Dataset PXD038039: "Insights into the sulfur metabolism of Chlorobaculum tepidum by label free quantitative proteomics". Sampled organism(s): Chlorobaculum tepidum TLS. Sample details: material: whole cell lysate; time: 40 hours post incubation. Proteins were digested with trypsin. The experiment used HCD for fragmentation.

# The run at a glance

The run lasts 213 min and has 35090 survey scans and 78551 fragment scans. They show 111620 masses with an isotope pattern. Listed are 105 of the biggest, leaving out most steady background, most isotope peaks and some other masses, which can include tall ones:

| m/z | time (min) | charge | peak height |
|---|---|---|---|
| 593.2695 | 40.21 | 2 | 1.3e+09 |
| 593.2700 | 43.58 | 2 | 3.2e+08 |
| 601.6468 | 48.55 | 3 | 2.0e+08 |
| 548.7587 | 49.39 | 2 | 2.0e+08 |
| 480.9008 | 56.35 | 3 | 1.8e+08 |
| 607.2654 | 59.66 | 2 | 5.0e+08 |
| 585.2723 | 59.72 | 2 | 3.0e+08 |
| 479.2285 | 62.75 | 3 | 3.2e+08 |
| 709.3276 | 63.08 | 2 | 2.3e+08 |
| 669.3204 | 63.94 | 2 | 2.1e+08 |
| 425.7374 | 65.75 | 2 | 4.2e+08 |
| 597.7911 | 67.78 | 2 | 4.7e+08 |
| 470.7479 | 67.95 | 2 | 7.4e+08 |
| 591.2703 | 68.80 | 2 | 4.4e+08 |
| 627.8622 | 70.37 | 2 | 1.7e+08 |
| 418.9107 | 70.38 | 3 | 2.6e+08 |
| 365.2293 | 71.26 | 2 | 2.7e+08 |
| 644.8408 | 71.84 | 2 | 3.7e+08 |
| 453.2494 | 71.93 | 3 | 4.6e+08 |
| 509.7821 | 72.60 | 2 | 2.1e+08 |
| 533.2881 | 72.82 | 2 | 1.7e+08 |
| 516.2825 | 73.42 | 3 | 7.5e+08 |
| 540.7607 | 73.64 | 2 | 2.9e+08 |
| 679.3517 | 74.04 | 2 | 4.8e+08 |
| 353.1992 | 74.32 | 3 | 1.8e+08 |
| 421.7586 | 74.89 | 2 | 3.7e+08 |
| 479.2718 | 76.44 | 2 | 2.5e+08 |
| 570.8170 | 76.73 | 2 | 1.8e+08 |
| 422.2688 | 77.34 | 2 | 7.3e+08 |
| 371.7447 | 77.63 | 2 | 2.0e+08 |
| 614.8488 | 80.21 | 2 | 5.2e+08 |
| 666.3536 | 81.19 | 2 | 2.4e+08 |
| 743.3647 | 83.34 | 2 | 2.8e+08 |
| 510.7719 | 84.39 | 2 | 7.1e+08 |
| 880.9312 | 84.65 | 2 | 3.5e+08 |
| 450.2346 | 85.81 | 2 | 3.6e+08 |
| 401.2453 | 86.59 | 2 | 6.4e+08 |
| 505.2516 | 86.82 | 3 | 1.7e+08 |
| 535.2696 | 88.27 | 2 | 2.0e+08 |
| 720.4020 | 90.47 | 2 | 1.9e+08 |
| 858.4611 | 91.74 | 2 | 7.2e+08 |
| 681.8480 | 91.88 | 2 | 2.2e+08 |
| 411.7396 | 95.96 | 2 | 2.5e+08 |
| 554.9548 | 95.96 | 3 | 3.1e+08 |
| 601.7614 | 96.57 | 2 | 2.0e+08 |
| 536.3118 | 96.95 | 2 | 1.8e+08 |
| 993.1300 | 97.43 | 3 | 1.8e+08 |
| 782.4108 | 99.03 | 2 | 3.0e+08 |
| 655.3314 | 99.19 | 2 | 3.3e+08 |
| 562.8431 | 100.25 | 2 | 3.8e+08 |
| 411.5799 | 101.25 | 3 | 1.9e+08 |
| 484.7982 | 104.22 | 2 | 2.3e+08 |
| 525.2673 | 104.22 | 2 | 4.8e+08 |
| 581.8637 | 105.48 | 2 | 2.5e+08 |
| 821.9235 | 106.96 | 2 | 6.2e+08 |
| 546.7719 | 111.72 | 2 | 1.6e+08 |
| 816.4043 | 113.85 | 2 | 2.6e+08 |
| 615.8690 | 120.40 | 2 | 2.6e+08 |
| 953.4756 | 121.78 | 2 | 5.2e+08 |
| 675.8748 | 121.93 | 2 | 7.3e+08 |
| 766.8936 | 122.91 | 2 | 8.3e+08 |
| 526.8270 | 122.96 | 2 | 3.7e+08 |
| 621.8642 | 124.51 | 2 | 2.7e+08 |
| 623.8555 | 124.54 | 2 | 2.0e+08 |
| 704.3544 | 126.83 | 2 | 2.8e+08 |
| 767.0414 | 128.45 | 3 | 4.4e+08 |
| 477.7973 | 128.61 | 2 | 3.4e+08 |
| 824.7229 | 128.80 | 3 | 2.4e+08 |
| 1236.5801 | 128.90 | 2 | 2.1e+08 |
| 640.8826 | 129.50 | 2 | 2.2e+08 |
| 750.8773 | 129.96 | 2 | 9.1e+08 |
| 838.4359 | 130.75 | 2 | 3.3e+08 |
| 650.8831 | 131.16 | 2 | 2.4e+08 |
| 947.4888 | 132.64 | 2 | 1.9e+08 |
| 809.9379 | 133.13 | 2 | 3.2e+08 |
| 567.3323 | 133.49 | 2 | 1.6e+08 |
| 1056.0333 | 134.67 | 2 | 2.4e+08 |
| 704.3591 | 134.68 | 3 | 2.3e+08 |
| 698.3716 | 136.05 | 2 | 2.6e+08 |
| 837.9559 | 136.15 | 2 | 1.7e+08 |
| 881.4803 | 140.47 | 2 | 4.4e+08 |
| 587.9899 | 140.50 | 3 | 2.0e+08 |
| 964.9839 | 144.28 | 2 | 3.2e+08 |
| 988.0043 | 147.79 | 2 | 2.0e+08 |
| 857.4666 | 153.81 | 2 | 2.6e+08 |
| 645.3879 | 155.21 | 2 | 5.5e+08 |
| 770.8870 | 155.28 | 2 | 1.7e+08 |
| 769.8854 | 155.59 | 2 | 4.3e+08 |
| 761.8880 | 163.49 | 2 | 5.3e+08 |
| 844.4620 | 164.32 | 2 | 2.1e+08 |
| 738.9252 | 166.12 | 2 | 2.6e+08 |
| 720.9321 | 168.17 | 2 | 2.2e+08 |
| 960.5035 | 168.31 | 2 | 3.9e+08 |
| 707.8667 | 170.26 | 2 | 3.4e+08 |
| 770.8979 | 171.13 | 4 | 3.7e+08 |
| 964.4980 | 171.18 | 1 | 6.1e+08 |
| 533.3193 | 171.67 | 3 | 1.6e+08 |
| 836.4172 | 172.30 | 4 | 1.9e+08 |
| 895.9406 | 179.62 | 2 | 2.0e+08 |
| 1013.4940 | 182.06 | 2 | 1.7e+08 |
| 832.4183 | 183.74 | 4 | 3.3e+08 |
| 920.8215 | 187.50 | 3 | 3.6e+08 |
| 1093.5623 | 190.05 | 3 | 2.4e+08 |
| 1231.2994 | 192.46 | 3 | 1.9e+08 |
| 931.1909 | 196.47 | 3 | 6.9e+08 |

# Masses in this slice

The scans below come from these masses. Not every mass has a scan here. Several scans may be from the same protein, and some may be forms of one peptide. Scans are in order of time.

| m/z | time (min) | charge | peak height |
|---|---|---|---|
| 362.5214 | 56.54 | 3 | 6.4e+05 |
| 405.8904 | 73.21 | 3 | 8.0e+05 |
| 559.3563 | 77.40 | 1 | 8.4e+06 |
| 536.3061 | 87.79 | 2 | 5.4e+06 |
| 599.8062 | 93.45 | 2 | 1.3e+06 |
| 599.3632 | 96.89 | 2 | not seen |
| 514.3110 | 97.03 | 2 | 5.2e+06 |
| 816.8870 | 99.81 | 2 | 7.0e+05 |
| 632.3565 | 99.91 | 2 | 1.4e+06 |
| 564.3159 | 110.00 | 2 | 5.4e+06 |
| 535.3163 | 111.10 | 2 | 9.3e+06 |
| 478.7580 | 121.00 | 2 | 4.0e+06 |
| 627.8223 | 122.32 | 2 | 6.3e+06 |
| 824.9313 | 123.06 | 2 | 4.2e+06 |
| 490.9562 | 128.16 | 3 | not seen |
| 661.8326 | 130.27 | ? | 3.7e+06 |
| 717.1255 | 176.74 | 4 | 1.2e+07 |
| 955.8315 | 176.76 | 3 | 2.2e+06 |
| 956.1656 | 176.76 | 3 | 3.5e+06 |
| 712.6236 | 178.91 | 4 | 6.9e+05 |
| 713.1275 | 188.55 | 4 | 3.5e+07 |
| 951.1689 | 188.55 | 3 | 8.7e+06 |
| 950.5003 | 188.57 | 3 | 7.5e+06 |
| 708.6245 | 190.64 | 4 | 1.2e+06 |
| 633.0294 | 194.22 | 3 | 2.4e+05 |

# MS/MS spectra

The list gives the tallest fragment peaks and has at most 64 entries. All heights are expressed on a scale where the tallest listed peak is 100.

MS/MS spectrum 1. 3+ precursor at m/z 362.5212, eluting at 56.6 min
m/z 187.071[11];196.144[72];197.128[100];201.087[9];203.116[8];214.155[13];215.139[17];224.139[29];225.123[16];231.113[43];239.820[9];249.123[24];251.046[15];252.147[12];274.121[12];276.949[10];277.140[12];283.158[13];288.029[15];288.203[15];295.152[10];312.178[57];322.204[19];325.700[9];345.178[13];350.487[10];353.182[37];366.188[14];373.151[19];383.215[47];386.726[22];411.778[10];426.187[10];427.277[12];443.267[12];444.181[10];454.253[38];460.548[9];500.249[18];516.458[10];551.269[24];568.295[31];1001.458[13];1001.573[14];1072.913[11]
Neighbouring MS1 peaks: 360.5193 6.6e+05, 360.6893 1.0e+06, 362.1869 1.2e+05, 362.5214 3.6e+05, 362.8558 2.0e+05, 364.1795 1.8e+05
Plausible peptides:
1. QIEFNAAHR: 0.99
From: 6-carboxy-5,6,7,8-tetrahydropterin synthase (CT0782, Q8KEA7)
Labelled peaks: 214.155 a_2, 224.139 b_2-H2O, 225.123 b_2-NH3, 295.152 y_2-NH3, 312.178 y_2, 353.182 b_3-H2O, 366.188 y_3-NH3, 383.215 y_3, 454.253 y_4, 500.249 b_4-H2O, 551.269 y_5-NH3, 568.295 y_5

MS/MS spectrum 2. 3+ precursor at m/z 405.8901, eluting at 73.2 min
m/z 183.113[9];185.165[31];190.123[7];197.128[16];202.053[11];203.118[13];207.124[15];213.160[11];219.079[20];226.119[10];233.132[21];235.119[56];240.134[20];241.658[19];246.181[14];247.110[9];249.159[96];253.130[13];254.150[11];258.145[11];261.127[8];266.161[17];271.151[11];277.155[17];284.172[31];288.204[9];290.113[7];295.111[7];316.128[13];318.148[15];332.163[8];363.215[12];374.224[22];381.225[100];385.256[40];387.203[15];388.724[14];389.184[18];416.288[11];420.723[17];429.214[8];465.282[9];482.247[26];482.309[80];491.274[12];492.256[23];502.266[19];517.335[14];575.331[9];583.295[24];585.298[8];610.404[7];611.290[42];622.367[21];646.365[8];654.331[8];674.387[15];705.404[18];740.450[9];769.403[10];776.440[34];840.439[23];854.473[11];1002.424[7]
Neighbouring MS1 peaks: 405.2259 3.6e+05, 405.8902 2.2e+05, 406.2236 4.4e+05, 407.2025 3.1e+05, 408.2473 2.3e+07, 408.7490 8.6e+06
Plausible peptides:
1. YIVAM[Oxidation]IQPHK: 0.99
From: P-II family protein (CT0985, Q8KDR0)
Labelled peaks: 249.159 a_2, 266.161 y_2-H2O, 277.155 b_2, 284.172 y_2, 318.148 VAM[Oxidation] internal, 332.163 AM[Oxidation]I internal, 363.215 y_3-H2O, 381.225 y_3, 388.724 y_7-CH4SO++, 389.184 M[Oxidation]IQ internal, 420.723 y_7++, 491.274 y_4-H2O, 492.256 y_4-NH3, 622.367 y_5, 705.404 y_6-CH4SO, 769.403 y_6, 776.440 y_7-CH4SO, 840.439 y_7
Likely co-fragmented peptide: VM[Oxidation]LDEKPPIR (3+, m/z 405.22): 247.110 b_2, 288.204 y_2, 385.256 y_3, 482.309 y_4, 610.404 y_5, 854.473 y_7

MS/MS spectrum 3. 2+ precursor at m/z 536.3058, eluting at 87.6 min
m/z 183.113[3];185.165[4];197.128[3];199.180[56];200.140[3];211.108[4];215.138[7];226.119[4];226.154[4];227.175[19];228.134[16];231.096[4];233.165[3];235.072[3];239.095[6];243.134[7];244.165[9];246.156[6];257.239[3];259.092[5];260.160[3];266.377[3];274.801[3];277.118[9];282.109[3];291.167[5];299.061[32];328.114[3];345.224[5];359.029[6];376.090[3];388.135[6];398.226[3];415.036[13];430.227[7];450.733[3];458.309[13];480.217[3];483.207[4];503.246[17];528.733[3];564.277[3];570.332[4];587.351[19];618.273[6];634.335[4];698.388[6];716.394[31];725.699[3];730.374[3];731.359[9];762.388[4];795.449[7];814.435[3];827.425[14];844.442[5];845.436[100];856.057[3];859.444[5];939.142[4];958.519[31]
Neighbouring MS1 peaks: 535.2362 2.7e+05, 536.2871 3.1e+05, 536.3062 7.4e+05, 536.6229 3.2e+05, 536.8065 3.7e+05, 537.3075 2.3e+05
Plausible peptides:
1. ILEEEIVAR: 0.99
From: 6-carboxy-5,6,7,8-tetrahydropterin synthase (CT0782, Q8KEA7)
Labelled peaks: 199.180 a_2, 215.138 LE-CO internal, 227.175 b_2, 231.096 EE-CO internal, 243.134 LE internal, 246.156 y_2, 259.092 EE internal, 345.224 y_3, 388.135 EEE internal, 458.309 y_4, 587.351 y_5, 698.388 y_6-H2O, 716.394 y_6, 827.425 y_7-H2O, 845.436 y_7, 958.519 y_8

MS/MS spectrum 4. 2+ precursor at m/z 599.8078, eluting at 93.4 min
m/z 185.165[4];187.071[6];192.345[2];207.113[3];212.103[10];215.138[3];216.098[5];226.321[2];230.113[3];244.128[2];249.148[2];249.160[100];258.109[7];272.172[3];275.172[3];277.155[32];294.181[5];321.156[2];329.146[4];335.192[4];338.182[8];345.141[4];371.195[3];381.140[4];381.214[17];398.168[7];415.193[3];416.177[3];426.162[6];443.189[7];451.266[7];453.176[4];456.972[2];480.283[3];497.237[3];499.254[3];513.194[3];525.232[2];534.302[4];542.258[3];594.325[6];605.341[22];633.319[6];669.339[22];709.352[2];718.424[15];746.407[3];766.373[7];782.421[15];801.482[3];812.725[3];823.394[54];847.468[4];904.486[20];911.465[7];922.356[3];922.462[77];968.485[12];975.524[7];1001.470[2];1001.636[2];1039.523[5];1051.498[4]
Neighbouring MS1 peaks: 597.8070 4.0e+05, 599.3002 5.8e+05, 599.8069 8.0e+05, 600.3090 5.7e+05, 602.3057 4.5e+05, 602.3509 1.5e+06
Plausible peptides:
1. YIVGGDNVSFK: 0.99
From: 3-beta hydroxysteroid dehydrogenase/isomerase family protein (CT1037, Q8KDL0)
Labelled peaks: 249.160 a_2, 277.155 b_2, 294.181 y_2, 329.146 DNV internal, 381.214 y_3, 480.283 y_4, 594.325 y_5, 709.352 y_6, 766.373 y_7, 823.394 y_8, 922.462 y_9
Likely co-fragmented peptide: ASAGEIAM[Oxidation]LYR (2+, m/z 599.30): 230.113 b_3, 338.182 y_2, 416.177 b_5, 451.266 y_3, 669.339 y_5, 782.421 y_6, 911.465 y_7, 968.485 y_8, 1039.523 y_9

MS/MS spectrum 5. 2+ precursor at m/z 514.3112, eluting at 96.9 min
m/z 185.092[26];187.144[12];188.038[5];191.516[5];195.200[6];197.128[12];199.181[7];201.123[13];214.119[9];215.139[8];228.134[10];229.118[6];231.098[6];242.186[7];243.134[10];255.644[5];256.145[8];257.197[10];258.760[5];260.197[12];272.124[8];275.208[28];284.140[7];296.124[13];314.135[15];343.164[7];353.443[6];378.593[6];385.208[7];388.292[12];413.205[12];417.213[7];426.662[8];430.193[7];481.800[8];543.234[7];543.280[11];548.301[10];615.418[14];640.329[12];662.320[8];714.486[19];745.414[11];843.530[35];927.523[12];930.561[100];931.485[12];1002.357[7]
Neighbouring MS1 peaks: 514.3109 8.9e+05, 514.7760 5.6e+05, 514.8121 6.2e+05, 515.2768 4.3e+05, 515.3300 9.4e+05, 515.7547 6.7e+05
Plausible peptides:
1. PSEVNLLKK: 0.99
From: P-II family protein (CT0985, Q8KDR0)
Labelled peaks: 185.092 b_2, 201.123 EV-CO internal, 214.119 VN internal, 228.134 NL internal, 229.118 EV internal, 242.186 LK internal, 257.197 y_2-H2O, 275.208 y_2, 296.124 b_3-H2O, 314.135 b_3, 343.164 EVN internal, 385.208 a_4, 388.292 y_3, 413.205 b_4, 430.193 SEVN internal, 615.418 y_5, 640.329 b_6, 714.486 y_6, 843.530 y_7, 930.561 y_8

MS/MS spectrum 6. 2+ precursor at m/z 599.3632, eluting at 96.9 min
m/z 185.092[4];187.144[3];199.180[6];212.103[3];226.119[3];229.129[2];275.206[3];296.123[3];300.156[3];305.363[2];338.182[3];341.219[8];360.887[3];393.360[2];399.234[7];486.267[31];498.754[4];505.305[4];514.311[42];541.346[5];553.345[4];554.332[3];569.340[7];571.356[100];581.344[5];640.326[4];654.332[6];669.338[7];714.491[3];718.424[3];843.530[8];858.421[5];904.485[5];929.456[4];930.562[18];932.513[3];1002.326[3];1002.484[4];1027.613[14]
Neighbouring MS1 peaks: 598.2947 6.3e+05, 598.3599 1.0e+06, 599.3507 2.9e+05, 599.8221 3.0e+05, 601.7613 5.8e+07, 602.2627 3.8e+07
Relative to scan 5, this peptide measures about 170.10 Da heavier. Recurring here: scan 5's y_2, y_6, y_7 and y_8.
Plausible peptides:
1. GIPSEVNLLKK: 0.99
From: P-II family protein (CT0985, Q8KDR0)
Labelled peaks: 275.206 y_2, 341.219 NLL internal, 505.305 y_9-H2O++, 514.311 y_9++, 640.326 PSEVNL internal, 714.491 y_6, 843.530 y_7, 930.562 y_8, 1027.613 y_9

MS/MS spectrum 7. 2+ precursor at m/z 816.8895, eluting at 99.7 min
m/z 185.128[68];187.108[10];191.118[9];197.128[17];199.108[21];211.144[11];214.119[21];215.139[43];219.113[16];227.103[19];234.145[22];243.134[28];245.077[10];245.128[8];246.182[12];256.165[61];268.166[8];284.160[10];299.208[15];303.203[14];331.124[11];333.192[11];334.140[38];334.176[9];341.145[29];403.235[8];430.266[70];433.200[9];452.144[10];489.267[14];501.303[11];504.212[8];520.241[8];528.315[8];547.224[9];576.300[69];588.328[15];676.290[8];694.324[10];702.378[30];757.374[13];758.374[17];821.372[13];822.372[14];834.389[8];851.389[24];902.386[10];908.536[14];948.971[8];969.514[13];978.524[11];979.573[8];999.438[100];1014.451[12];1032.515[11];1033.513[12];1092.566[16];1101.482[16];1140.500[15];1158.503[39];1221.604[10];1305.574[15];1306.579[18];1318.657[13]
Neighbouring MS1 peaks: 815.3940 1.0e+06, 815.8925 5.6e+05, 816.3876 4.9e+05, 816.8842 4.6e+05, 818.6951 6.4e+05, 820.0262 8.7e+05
Plausible peptides: unassigned
Part of the spectrum fits: ELAPENYINSAPVSK (2+, m/z 816.42): 234.145 y_2, 243.134 b_2, 430.266 y_4, 501.303 y_5, 702.378 y_7, 978.524 y_9, 1092.566 y_10, 1221.604 y_11, 1318.657 y_12

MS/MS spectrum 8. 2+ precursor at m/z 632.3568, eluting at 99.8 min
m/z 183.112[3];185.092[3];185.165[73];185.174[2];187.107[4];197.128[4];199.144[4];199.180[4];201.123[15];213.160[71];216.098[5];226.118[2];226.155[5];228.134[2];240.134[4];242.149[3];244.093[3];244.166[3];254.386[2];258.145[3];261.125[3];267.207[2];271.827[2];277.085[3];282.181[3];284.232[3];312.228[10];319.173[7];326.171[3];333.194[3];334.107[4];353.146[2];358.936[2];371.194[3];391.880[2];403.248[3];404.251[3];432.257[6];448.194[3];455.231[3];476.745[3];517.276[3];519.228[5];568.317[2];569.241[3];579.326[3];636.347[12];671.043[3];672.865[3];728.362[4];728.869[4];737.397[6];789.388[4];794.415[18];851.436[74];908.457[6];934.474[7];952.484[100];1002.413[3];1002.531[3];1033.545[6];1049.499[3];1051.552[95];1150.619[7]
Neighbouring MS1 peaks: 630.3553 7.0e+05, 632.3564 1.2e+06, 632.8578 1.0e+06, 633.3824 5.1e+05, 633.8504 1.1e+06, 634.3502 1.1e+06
Plausible peptides:
1. IVVTGGTGFIGSR: 0.99
From: 3-beta hydroxysteroid dehydrogenase/isomerase family protein (CT1037, Q8KDL0)
Labelled peaks: 183.112 VT-H2O internal, 185.165 a_2, 199.144 VV internal, 201.123 VT internal, 213.160 b_2, 216.098 TGG internal, 240.134 VTG-H2O internal, 258.145 VTG internal, 284.232 a_3, 312.228 b_3, 319.173 y_3, 432.257 y_4, 476.745 y_10++, 517.276 y_11-H2O++, 579.326 y_5, 636.347 y_6, 737.397 y_7, 794.415 y_8, 851.436 y_9, 934.474 y_10-H2O, 952.484 y_10, 1033.545 y_11-H2O, 1051.552 y_11, 1150.619 y_12

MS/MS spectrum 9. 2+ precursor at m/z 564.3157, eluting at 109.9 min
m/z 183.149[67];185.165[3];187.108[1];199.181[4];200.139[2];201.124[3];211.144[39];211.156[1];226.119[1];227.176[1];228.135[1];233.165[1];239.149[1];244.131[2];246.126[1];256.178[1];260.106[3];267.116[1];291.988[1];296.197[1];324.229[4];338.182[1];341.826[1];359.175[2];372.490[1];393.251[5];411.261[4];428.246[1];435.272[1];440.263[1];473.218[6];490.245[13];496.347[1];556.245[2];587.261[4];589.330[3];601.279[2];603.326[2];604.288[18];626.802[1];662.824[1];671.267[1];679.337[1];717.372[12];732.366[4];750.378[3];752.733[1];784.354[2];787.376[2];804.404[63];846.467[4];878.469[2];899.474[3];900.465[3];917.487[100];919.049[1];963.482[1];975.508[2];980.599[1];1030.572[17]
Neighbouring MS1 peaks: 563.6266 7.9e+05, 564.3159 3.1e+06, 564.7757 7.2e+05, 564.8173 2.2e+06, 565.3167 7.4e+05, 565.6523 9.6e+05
Plausible peptides:
1. PIISINPSMR: 0.99
From: CBS domain protein (CT2044, Q8KAV7)
Labelled peaks: 183.149 a_2, 199.181 II-CO internal, 200.139 IN-CO internal, 201.124 IS internal, 211.144 b_2, 227.176 II internal, 228.135 IN internal, 324.229 b_3, 393.251 b_4-H2O, 411.261 b_4, 473.218 y_4-NH3, 490.245 y_4, 587.261 y_5-NH3, 604.288 y_5, 717.372 y_6, 787.376 y_7-NH3, 804.404 y_7, 899.474 y_8-H2O, 900.465 y_8-NH3, 917.487 y_8, 1030.572 y_9

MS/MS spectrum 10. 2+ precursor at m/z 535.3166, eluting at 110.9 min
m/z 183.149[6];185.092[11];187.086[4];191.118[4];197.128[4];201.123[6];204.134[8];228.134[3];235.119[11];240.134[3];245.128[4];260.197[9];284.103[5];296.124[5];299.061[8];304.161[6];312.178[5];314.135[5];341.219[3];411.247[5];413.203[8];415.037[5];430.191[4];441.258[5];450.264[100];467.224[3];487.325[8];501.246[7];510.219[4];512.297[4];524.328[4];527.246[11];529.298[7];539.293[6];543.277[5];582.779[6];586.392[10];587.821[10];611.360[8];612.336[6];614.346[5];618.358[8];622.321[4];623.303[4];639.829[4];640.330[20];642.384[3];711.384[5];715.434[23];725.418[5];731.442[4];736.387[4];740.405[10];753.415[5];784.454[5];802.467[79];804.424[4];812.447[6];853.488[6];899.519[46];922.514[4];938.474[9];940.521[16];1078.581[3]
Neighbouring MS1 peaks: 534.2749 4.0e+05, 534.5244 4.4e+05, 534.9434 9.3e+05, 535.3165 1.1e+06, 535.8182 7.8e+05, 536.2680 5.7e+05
Compared with scan 6, this peptide measures about 128.09 Da lighter. Moved by the same mass, divided by the ion's charge: that scan's y_6 to 586.392 (y_5 here), y_7 to 715.434 (y_6 here), y_8 to 802.467 (y_7 here), y_9 to 899.519 (y_8 here), y_9++ to 450.264 (y_8++ here).
Plausible peptides:
1. GIPSEVNLLK: 0.99
From: P-II family protein (CT0985, Q8KDR0)
Labelled peaks: 185.092 PS internal, 228.134 NL internal, 260.197 y_2, 296.124 PSE-H2O internal, 314.135 PSE internal, 341.219 NLL internal, 413.203 PSEV internal, 430.191 SEVN internal, 441.258 y_8-H2O++, 450.264 y_8++, 487.325 y_4, 527.246 PSEVN internal, 586.392 y_5, 640.330 PSEVNL internal, 715.434 y_6, 784.454 y_7-H2O, 802.467 y_7, 899.519 y_8

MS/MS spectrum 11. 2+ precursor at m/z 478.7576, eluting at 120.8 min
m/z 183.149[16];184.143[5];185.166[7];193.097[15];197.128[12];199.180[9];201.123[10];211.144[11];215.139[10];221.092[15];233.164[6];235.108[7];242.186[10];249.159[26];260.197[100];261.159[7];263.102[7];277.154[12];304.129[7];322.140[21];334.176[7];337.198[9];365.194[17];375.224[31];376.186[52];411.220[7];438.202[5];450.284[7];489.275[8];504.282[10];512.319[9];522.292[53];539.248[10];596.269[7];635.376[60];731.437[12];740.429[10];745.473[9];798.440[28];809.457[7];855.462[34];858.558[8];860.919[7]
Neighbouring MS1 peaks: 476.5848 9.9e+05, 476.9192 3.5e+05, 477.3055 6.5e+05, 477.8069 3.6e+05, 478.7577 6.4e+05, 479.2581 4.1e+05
Plausible peptides:
1. TGYLFDLK: 0.99
From: 6-carboxy-5,6,7,8-tetrahydropterin synthase (CT0782, Q8KEA7)
Labelled peaks: 193.097 GY-CO internal, 221.092 GY internal, 233.164 LF-CO internal, 235.108 FD-CO internal, 242.186 y_2-H2O, 249.159 YL-CO internal, 260.197 y_2, 261.159 LF internal, 263.102 FD internal, 277.154 YL internal, 304.129 b_3-H2O, 322.140 b_3, 334.176 GYL internal, 375.224 y_3, 376.186 LFD internal, 504.282 y_4-H2O, 522.292 y_4, 539.248 YLFD internal, 635.376 y_5, 798.440 y_6, 855.462 y_7

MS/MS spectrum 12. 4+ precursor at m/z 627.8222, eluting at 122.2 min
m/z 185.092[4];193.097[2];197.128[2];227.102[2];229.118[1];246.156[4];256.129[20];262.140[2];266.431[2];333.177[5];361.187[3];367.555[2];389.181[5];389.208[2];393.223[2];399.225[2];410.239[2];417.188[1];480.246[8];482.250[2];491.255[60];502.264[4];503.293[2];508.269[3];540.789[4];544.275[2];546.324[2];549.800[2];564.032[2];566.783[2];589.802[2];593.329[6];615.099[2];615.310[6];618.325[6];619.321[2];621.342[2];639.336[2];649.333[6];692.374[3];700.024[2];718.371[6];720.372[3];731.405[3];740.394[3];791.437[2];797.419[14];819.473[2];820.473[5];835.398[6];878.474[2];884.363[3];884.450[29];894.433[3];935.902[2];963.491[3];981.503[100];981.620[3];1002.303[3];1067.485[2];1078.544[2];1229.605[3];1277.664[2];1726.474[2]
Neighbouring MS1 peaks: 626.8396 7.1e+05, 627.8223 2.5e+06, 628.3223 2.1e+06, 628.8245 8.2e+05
Plausible peptides: unassigned
Part of the spectrum fits: SSVPSGFLFADK (2+, m/z 627.82): 262.140 y_2, 333.177 y_3, 480.246 y_4, 593.329 y_5, 740.394 y_6, 797.419 y_7, 884.450 y_8, 981.503 y_9

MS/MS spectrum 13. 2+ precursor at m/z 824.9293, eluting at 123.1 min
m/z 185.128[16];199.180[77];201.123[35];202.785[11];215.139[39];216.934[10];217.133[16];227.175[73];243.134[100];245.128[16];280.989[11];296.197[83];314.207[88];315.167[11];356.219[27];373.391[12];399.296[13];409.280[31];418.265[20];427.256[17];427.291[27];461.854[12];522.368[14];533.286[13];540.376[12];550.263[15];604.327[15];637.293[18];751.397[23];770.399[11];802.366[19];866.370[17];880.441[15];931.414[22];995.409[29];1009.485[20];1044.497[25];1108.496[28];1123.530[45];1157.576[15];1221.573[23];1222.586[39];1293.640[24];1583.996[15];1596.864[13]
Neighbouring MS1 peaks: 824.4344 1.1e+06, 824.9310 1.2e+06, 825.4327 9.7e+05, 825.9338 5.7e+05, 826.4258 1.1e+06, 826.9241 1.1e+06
Plausible peptides:
1. LEIAVNEEFADATVK: 0.90
From: P-II family protein (CT0985, Q8KDR0)
Labelled peaks: 215.139 a_2, 243.134 b_2, 356.219 b_3, 418.265 y_4, 427.256 b_4, 533.286 y_5, 604.327 y_6, 751.397 y_7, 880.441 y_8, 1009.485 y_9, 1123.530 y_10, 1222.586 y_11, 1293.640 y_12
Likely co-fragmented peptide: ILSILIENDSAM[Oxidation]NAK (2+, m/z 824.43): 227.175 b_2, 314.207 b_3, 427.291 b_4, 540.376 b_5, 550.263 y_5, 637.293 y_6, 866.370 y_8, 995.409 y_9, 1108.496 y_10, 1221.573 y_11

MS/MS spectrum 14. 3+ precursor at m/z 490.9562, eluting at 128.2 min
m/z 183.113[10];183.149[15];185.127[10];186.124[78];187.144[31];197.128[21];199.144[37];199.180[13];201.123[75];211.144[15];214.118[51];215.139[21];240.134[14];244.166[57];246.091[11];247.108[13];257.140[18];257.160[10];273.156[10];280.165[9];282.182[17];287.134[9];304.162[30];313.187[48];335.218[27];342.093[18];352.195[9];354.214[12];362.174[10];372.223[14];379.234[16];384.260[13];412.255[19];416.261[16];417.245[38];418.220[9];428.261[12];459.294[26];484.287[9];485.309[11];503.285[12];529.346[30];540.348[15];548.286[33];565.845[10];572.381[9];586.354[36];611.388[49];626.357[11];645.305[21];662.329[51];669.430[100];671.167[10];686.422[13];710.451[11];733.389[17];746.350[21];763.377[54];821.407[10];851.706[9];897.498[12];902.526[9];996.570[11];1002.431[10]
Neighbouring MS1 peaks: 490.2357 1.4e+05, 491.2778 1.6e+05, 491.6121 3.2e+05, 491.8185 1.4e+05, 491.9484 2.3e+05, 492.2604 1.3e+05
Plausible peptides: unassigned
Part of the spectrum fits: KQLIGAVTNMIER (3+, m/z 491.61): 257.160 b_2, 304.162 y_2, 417.245 y_3, 540.348 b_5, 548.286 y_4, 611.388 b_6, 662.329 y_5, 710.451 b_7, 763.377 y_6

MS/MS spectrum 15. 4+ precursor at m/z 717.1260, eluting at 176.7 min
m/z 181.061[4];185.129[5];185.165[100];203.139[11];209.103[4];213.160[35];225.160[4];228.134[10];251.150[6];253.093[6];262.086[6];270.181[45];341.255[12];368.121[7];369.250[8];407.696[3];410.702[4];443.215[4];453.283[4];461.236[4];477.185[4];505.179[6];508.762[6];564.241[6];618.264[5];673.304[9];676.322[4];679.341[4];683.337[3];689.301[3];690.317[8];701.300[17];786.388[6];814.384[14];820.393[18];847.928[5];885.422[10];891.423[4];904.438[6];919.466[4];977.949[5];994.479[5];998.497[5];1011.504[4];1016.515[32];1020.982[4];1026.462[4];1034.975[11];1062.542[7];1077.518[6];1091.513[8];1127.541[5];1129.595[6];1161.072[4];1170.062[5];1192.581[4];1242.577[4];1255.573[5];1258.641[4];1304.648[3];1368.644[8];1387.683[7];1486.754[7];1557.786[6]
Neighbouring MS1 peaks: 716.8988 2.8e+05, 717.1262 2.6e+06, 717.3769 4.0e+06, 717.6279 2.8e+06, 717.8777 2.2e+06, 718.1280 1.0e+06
Plausible peptides:
1. VIGVLNM[Oxidation]TDVLHAVEELPVHDDHIAL: 0.99
From: CBS domain protein (CT2044, Q8KAV7)
Labelled peaks: 185.129 y_2-H2O, 185.165 a_2, 203.139 y_2, 209.103 HA internal, 213.160 b_2, 228.134 LN internal, 251.150 LH internal, 253.093 HD internal, 262.086 NM[Oxidation] internal, 270.181 b_3, 341.255 a_4, 368.121 HDD internal, 369.250 b_4, 410.702 y_7++, 453.283 y_4, 505.179 HDDH internal, 508.762 y_9++, 564.241 PVHDD internal, 683.337 y_6, 701.300 PVHDDH internal, 820.393 y_7, 847.928 y_15++, 919.466 y_8, 998.497 y_9-H2O, 1016.515 y_9, 1129.595 y_10, 1192.581 y_21++, 1258.641 y_11, 1387.683 y_12, 1486.754 y_13, 1557.786 y_14

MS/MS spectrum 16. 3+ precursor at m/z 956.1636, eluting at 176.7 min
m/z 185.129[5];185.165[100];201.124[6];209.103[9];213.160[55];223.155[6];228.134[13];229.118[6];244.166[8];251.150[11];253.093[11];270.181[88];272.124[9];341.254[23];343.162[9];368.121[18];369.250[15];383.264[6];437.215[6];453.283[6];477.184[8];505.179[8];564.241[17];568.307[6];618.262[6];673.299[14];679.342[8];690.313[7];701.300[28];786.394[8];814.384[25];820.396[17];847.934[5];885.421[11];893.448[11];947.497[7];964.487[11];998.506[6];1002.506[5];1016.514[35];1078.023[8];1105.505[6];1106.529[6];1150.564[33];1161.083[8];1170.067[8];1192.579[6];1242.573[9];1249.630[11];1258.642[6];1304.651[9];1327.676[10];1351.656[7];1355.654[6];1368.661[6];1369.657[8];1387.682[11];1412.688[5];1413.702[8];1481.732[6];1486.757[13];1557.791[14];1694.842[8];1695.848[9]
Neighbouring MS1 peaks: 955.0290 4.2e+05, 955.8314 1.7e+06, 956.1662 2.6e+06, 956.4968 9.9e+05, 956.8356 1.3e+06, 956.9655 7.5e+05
Plausible peptides:
1. VIGVLNM[Oxidation]TDVLHAVEELPVHDDHIAL isolated at M+1: 0.80
2. VIGVLN[Deamidated]M[Oxidation]TDVLHAVEELPVHDDHIAL: 0.10
A deamidated peptide is hard to tell from a heavier isotope of the unmodified one.
From: CBS domain protein (CT2044, Q8KAV7)
Labelled peaks, assuming the first: 185.129 y_2-H2O, 185.165 a_2, 201.124 VE-CO internal, 209.103 HA internal, 213.160 b_2, 223.155 LH-CO internal, 228.134 LN internal, 229.118 VE internal, 251.150 LH internal, 253.093 HD internal, 270.181 b_3, 341.254 a_4, 368.121 HDD internal, 369.250 b_4, 383.264 IGVL internal, 437.215 HAVE internal, 453.283 y_4, 505.179 HDDH internal, 564.241 PVHDD internal, 568.307 y_5, 701.300 PVHDDH internal, 820.396 y_7, 847.934 y_15++, 998.506 y_9-H2O, 1002.506 y_18-H2O++, 1016.514 y_9, 1192.579 y_21++, 1258.642 y_11, 1369.657 y_12-H2O, 1387.682 y_12, 1486.757 y_13, 1557.791 y_14, 1694.842 y_15, 1695.848 y_15 isotope

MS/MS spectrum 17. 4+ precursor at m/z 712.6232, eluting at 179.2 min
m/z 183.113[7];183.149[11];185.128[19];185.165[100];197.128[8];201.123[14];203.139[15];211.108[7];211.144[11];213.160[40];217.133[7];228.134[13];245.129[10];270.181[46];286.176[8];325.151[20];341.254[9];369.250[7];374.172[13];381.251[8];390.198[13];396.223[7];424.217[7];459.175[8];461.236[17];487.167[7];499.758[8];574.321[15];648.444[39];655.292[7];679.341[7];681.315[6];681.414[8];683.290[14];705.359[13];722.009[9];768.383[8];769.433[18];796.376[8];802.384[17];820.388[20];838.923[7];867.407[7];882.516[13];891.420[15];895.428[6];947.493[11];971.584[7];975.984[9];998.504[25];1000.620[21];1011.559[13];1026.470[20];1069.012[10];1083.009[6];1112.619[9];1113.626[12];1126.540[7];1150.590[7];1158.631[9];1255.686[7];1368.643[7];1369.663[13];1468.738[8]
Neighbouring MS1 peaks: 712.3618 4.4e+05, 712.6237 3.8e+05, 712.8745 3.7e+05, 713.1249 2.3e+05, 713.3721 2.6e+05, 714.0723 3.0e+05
Plausible peptides:
1. VIGVLNM[Oxidation]TDVLHAVEELPVHD[Dehydrated]DHIAL: 0.20
2. VIGVLNM[Oxidation]TDVLHAVEELPVHDD[Dehydrated]HIAL: 0.20
Positional isomers that this scan does not fully resolve.
From: CBS domain protein (CT2044, Q8KAV7), if the peptide is right
Labelled peaks, assuming the first: 185.128 y_2-H2O, 185.165 a_2, 203.139 y_2, 213.160 b_2, 270.181 b_3, 341.254 a_4, 369.250 b_4, 487.167 HD[Dehydrated]DH internal, 499.758 y_9++, 683.290 PVHD[Dehydrated]DH internal, 802.384 y_7, 838.923 y_15++, 998.504 y_9, 1369.663 y_12, 1468.738 y_13

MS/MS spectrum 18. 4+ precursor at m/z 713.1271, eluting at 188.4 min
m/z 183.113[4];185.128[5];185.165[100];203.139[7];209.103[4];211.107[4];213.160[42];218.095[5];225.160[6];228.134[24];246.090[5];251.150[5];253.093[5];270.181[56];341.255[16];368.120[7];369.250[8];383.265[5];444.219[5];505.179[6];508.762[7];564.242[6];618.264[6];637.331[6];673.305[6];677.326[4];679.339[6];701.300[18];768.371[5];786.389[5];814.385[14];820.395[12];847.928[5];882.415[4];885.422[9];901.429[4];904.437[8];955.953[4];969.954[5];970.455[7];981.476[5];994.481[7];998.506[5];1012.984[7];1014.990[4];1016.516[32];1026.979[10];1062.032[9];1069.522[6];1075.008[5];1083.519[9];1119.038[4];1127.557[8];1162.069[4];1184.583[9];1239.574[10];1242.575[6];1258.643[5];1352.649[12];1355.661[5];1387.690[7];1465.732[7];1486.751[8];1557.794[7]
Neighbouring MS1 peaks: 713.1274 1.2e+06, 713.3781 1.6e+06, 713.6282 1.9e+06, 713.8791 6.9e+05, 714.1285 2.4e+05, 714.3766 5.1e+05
Against scan 15, this peptide measures about 16.00 Da lighter. The peaks in common include that scan's y_7, y_9, y_9++, y_11, y_12, y_13, y_14 and y_15++. Moved by the same mass, divided by the ion's charge: that scan's y_21++ to 1184.583.
Plausible peptides:
1. VIGVLNMTDVLHAVEELPVHDDHIAL: 0.99
From: CBS domain protein (CT2044, Q8KAV7)
Labelled peaks: 185.128 y_2-H2O, 185.165 a_2, 203.139 y_2, 209.103 HA internal, 213.160 b_2, 218.095 NM-CO internal, 228.134 LN internal, 246.090 NM internal, 251.150 LH internal, 253.093 HD internal, 270.181 b_3, 341.255 a_4, 368.120 HDD internal, 369.250 b_4, 383.265 IGVL internal, 505.179 HDDH internal, 508.762 y_9++, 564.242 PVHDD internal, 701.300 PVHDDH internal, 820.395 y_7, 847.928 y_15++, 998.506 y_9-H2O, 1016.516 y_9, 1062.032 y_19++, 1127.557 y_20++, 1184.583 y_21++, 1258.643 y_11, 1387.690 y_12, 1486.751 y_13, 1557.794 y_14

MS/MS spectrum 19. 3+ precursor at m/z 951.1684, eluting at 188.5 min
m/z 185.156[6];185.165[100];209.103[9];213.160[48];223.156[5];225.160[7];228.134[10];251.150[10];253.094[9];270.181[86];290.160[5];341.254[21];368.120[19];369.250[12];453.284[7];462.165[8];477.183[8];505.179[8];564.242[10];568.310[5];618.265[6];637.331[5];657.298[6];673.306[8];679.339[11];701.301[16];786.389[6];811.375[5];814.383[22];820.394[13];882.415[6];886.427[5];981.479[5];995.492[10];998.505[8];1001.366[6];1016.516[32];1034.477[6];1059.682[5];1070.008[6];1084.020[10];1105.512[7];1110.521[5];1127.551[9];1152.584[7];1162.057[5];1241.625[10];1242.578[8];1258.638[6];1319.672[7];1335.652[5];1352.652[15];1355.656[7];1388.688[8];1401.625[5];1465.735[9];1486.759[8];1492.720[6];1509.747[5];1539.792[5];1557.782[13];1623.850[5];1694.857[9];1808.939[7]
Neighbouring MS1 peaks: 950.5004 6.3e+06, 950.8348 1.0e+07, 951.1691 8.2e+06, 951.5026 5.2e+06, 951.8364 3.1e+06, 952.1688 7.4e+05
Plausible peptides:
1. VIGVLNMTDVLHAVEELPVHDDHIAL isolated at M+2: 0.75
2. VIGVLN[Deamidated]MTDVLHAVEELPVHDDHIAL isolated at M+1: 0.15
A deamidated peptide is hard to tell from a heavier isotope of the unmodified one.
From: CBS domain protein (CT2044, Q8KAV7)
Labelled peaks, assuming the first: 185.165 a_2, 209.103 HA internal, 213.160 b_2, 223.156 LH-CO internal, 228.134 LN internal, 251.150 LH internal, 253.094 HD internal, 270.181 b_3, 341.254 a_4, 368.120 HDD internal, 369.250 b_4, 453.284 y_4, 462.165 NMTD internal, 505.179 HDDH internal, 564.242 PVHDD internal, 568.310 y_5, 701.301 PVHDDH internal, 820.394 y_7, 998.505 y_9-H2O, 1016.516 y_9, 1127.551 y_20++, 1258.638 y_11, 1486.759 y_13, 1539.792 y_14-H2O, 1557.782 y_14, 1694.857 y_15

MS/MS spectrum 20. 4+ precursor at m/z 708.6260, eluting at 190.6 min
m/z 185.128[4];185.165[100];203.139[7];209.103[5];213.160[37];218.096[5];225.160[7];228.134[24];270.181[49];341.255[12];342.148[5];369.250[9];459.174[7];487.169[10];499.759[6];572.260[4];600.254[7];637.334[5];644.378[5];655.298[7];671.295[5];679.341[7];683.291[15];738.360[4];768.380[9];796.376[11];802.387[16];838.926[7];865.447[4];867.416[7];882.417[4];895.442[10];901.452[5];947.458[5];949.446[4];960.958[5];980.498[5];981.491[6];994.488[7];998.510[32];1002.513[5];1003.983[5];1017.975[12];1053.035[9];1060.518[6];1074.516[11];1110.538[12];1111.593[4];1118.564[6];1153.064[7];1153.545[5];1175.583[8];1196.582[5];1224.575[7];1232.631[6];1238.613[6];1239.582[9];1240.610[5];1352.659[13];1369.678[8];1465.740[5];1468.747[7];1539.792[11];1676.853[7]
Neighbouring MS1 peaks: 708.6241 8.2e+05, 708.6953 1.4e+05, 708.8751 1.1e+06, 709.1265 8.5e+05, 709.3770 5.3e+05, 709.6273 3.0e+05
Plausible peptides:
1. VIGVLNMTDVLHAVEELPVHD[Dehydrated]DHIAL: 0.45
2. VIGVLNMTDVLHAVEELPVHDD[Dehydrated]HIAL: 0.45
Positional isomers that this scan does not fully resolve.
From: CBS domain protein (CT2044, Q8KAV7)
Labelled peaks, assuming the first: 185.128 y_2-H2O, 185.165 a_2, 203.139 y_2, 209.103 HA internal, 213.160 b_2, 228.134 LN internal, 270.181 b_3, 341.255 a_4, 369.250 b_4, 487.169 HD[Dehydrated]DH internal, 499.759 y_9++, 683.291 PVHD[Dehydrated]DH internal, 802.387 y_7, 838.926 y_15++, 901.452 y_8, 980.498 y_9-H2O, 998.510 y_9, 1002.513 y_18++, 1053.035 y_19++, 1111.593 y_10, 1118.564 y_20++, 1175.583 y_21++, 1369.678 y_12, 1468.747 y_13, 1539.792 y_14, 1676.853 y_15

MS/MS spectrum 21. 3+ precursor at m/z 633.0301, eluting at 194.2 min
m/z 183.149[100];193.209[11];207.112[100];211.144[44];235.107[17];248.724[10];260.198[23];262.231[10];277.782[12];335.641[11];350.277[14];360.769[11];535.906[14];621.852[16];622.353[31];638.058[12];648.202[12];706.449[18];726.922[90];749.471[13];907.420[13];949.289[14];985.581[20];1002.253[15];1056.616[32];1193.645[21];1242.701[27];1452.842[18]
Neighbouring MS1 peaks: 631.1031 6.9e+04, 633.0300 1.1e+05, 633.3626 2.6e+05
Plausible peptides:
1. SFPLPIWAAHAVSFLLK: 0.90
From: 3-beta hydroxysteroid dehydrogenase/isomerase family protein (CT1037, Q8KDL0)
Labelled peaks: 183.149 PL-CO internal, 207.112 a_2, 211.144 PL internal, 235.107 b_2, 260.198 y_2, 621.852 y_11++, 706.449 y_6, 726.922 y_13++, 985.581 y_9, 1056.616 y_10, 1242.701 y_11, 1452.842 y_13

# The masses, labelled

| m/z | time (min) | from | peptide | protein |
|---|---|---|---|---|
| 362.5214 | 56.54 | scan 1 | QIEFNAAHR | 6-carboxy-5,6,7,8-tetrahydropterin synthase (Q8KEA7) |
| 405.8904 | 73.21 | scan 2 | YIVAM[Oxidation]IQPHK | P-II family protein (Q8KDR0) |
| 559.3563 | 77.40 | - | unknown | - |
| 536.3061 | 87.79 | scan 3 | ILEEEIVAR | 6-carboxy-5,6,7,8-tetrahydropterin synthase (Q8KEA7) |
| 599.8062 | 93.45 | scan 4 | YIVGGDNVSFK | 3-beta hydroxysteroid dehydrogenase/isomerase family protein (Q8KDL0) |
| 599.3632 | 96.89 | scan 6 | GIPSEVNLLKK | P-II family protein (Q8KDR0) |
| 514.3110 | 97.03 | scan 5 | PSEVNLLKK | P-II family protein (Q8KDR0) |
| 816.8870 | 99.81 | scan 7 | unknown | - |
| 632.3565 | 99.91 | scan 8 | IVVTGGTGFIGSR | 3-beta hydroxysteroid dehydrogenase/isomerase family protein (Q8KDL0) |
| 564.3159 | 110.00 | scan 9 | PIISINPSMR | CBS domain protein (Q8KAV7) |
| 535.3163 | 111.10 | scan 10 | GIPSEVNLLK | P-II family protein (Q8KDR0) |
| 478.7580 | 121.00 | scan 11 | TGYLFDLK | 6-carboxy-5,6,7,8-tetrahydropterin synthase (Q8KEA7) |
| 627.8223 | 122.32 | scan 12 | unknown | - |
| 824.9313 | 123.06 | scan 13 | LEIAVNEEFADATVK | P-II family protein (Q8KDR0) |
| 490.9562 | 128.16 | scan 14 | unknown | - |
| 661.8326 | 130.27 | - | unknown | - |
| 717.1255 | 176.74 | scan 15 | VIGVLNM[Oxidation]TDVLHAVEELPVHDDHIAL | CBS domain protein (Q8KAV7) |
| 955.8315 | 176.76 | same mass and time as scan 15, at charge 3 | VIGVLNM[Oxidation]TDVLHAVEELPVHDDHIAL | CBS domain protein (Q8KAV7) |
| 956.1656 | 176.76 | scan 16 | VIGVLNM[Oxidation]TDVLHAVEELPVHDDHIAL isolated at M+1 (uncertain) | CBS domain protein (Q8KAV7) |
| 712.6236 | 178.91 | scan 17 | VIGVLNM[Oxidation]TDVLHAVEELPVHD[Dehydrated]DHIAL (only a guess) | CBS domain protein (Q8KAV7), if the peptide is right |
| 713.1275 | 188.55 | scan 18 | VIGVLNMTDVLHAVEELPVHDDHIAL | CBS domain protein (Q8KAV7) |
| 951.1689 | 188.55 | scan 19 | VIGVLNMTDVLHAVEELPVHDDHIAL isolated at M+2 (uncertain) | CBS domain protein (Q8KAV7) |
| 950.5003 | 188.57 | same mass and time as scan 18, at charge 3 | VIGVLNMTDVLHAVEELPVHDDHIAL | CBS domain protein (Q8KAV7) |
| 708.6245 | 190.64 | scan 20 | VIGVLNMTDVLHAVEELPVHD[Dehydrated]DHIAL (site uncertain) | CBS domain protein (Q8KAV7) |
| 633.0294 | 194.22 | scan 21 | SFPLPIWAAHAVSFLLK | 3-beta hydroxysteroid dehydrogenase/isomerase family protein (Q8KDL0) |

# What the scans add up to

- Scans 1, 3 and 11: 3 peptides of 6-carboxy-5,6,7,8-tetrahydropterin synthase (CT0782, Q8KEA7). These scans cover residues 16-24, 66-73 and 78-86 of its 149 residues.
- Scans 2, 5, 6, 10 and 13: 5 peptides of P-II family protein (CT0985, Q8KDR0). These scans cover residues 3-12, 48-58 and 61-75 of its 113 residues.
- Scans 4, 8 and 21: 3 peptides of 3-beta hydroxysteroid dehydrogenase/isomerase family protein (CT1037, Q8KDL0). These scans cover residues 5-17, 229-239 and 255-271 of its 331 residues.
- Scans 9, 15, 16, 18, 19 and 20: 2 peptides of CBS domain protein (CT2044, Q8KAV7). These scans cover residues 90-99 and 123-148 of its 148 residues. Scan 17 may belong here too.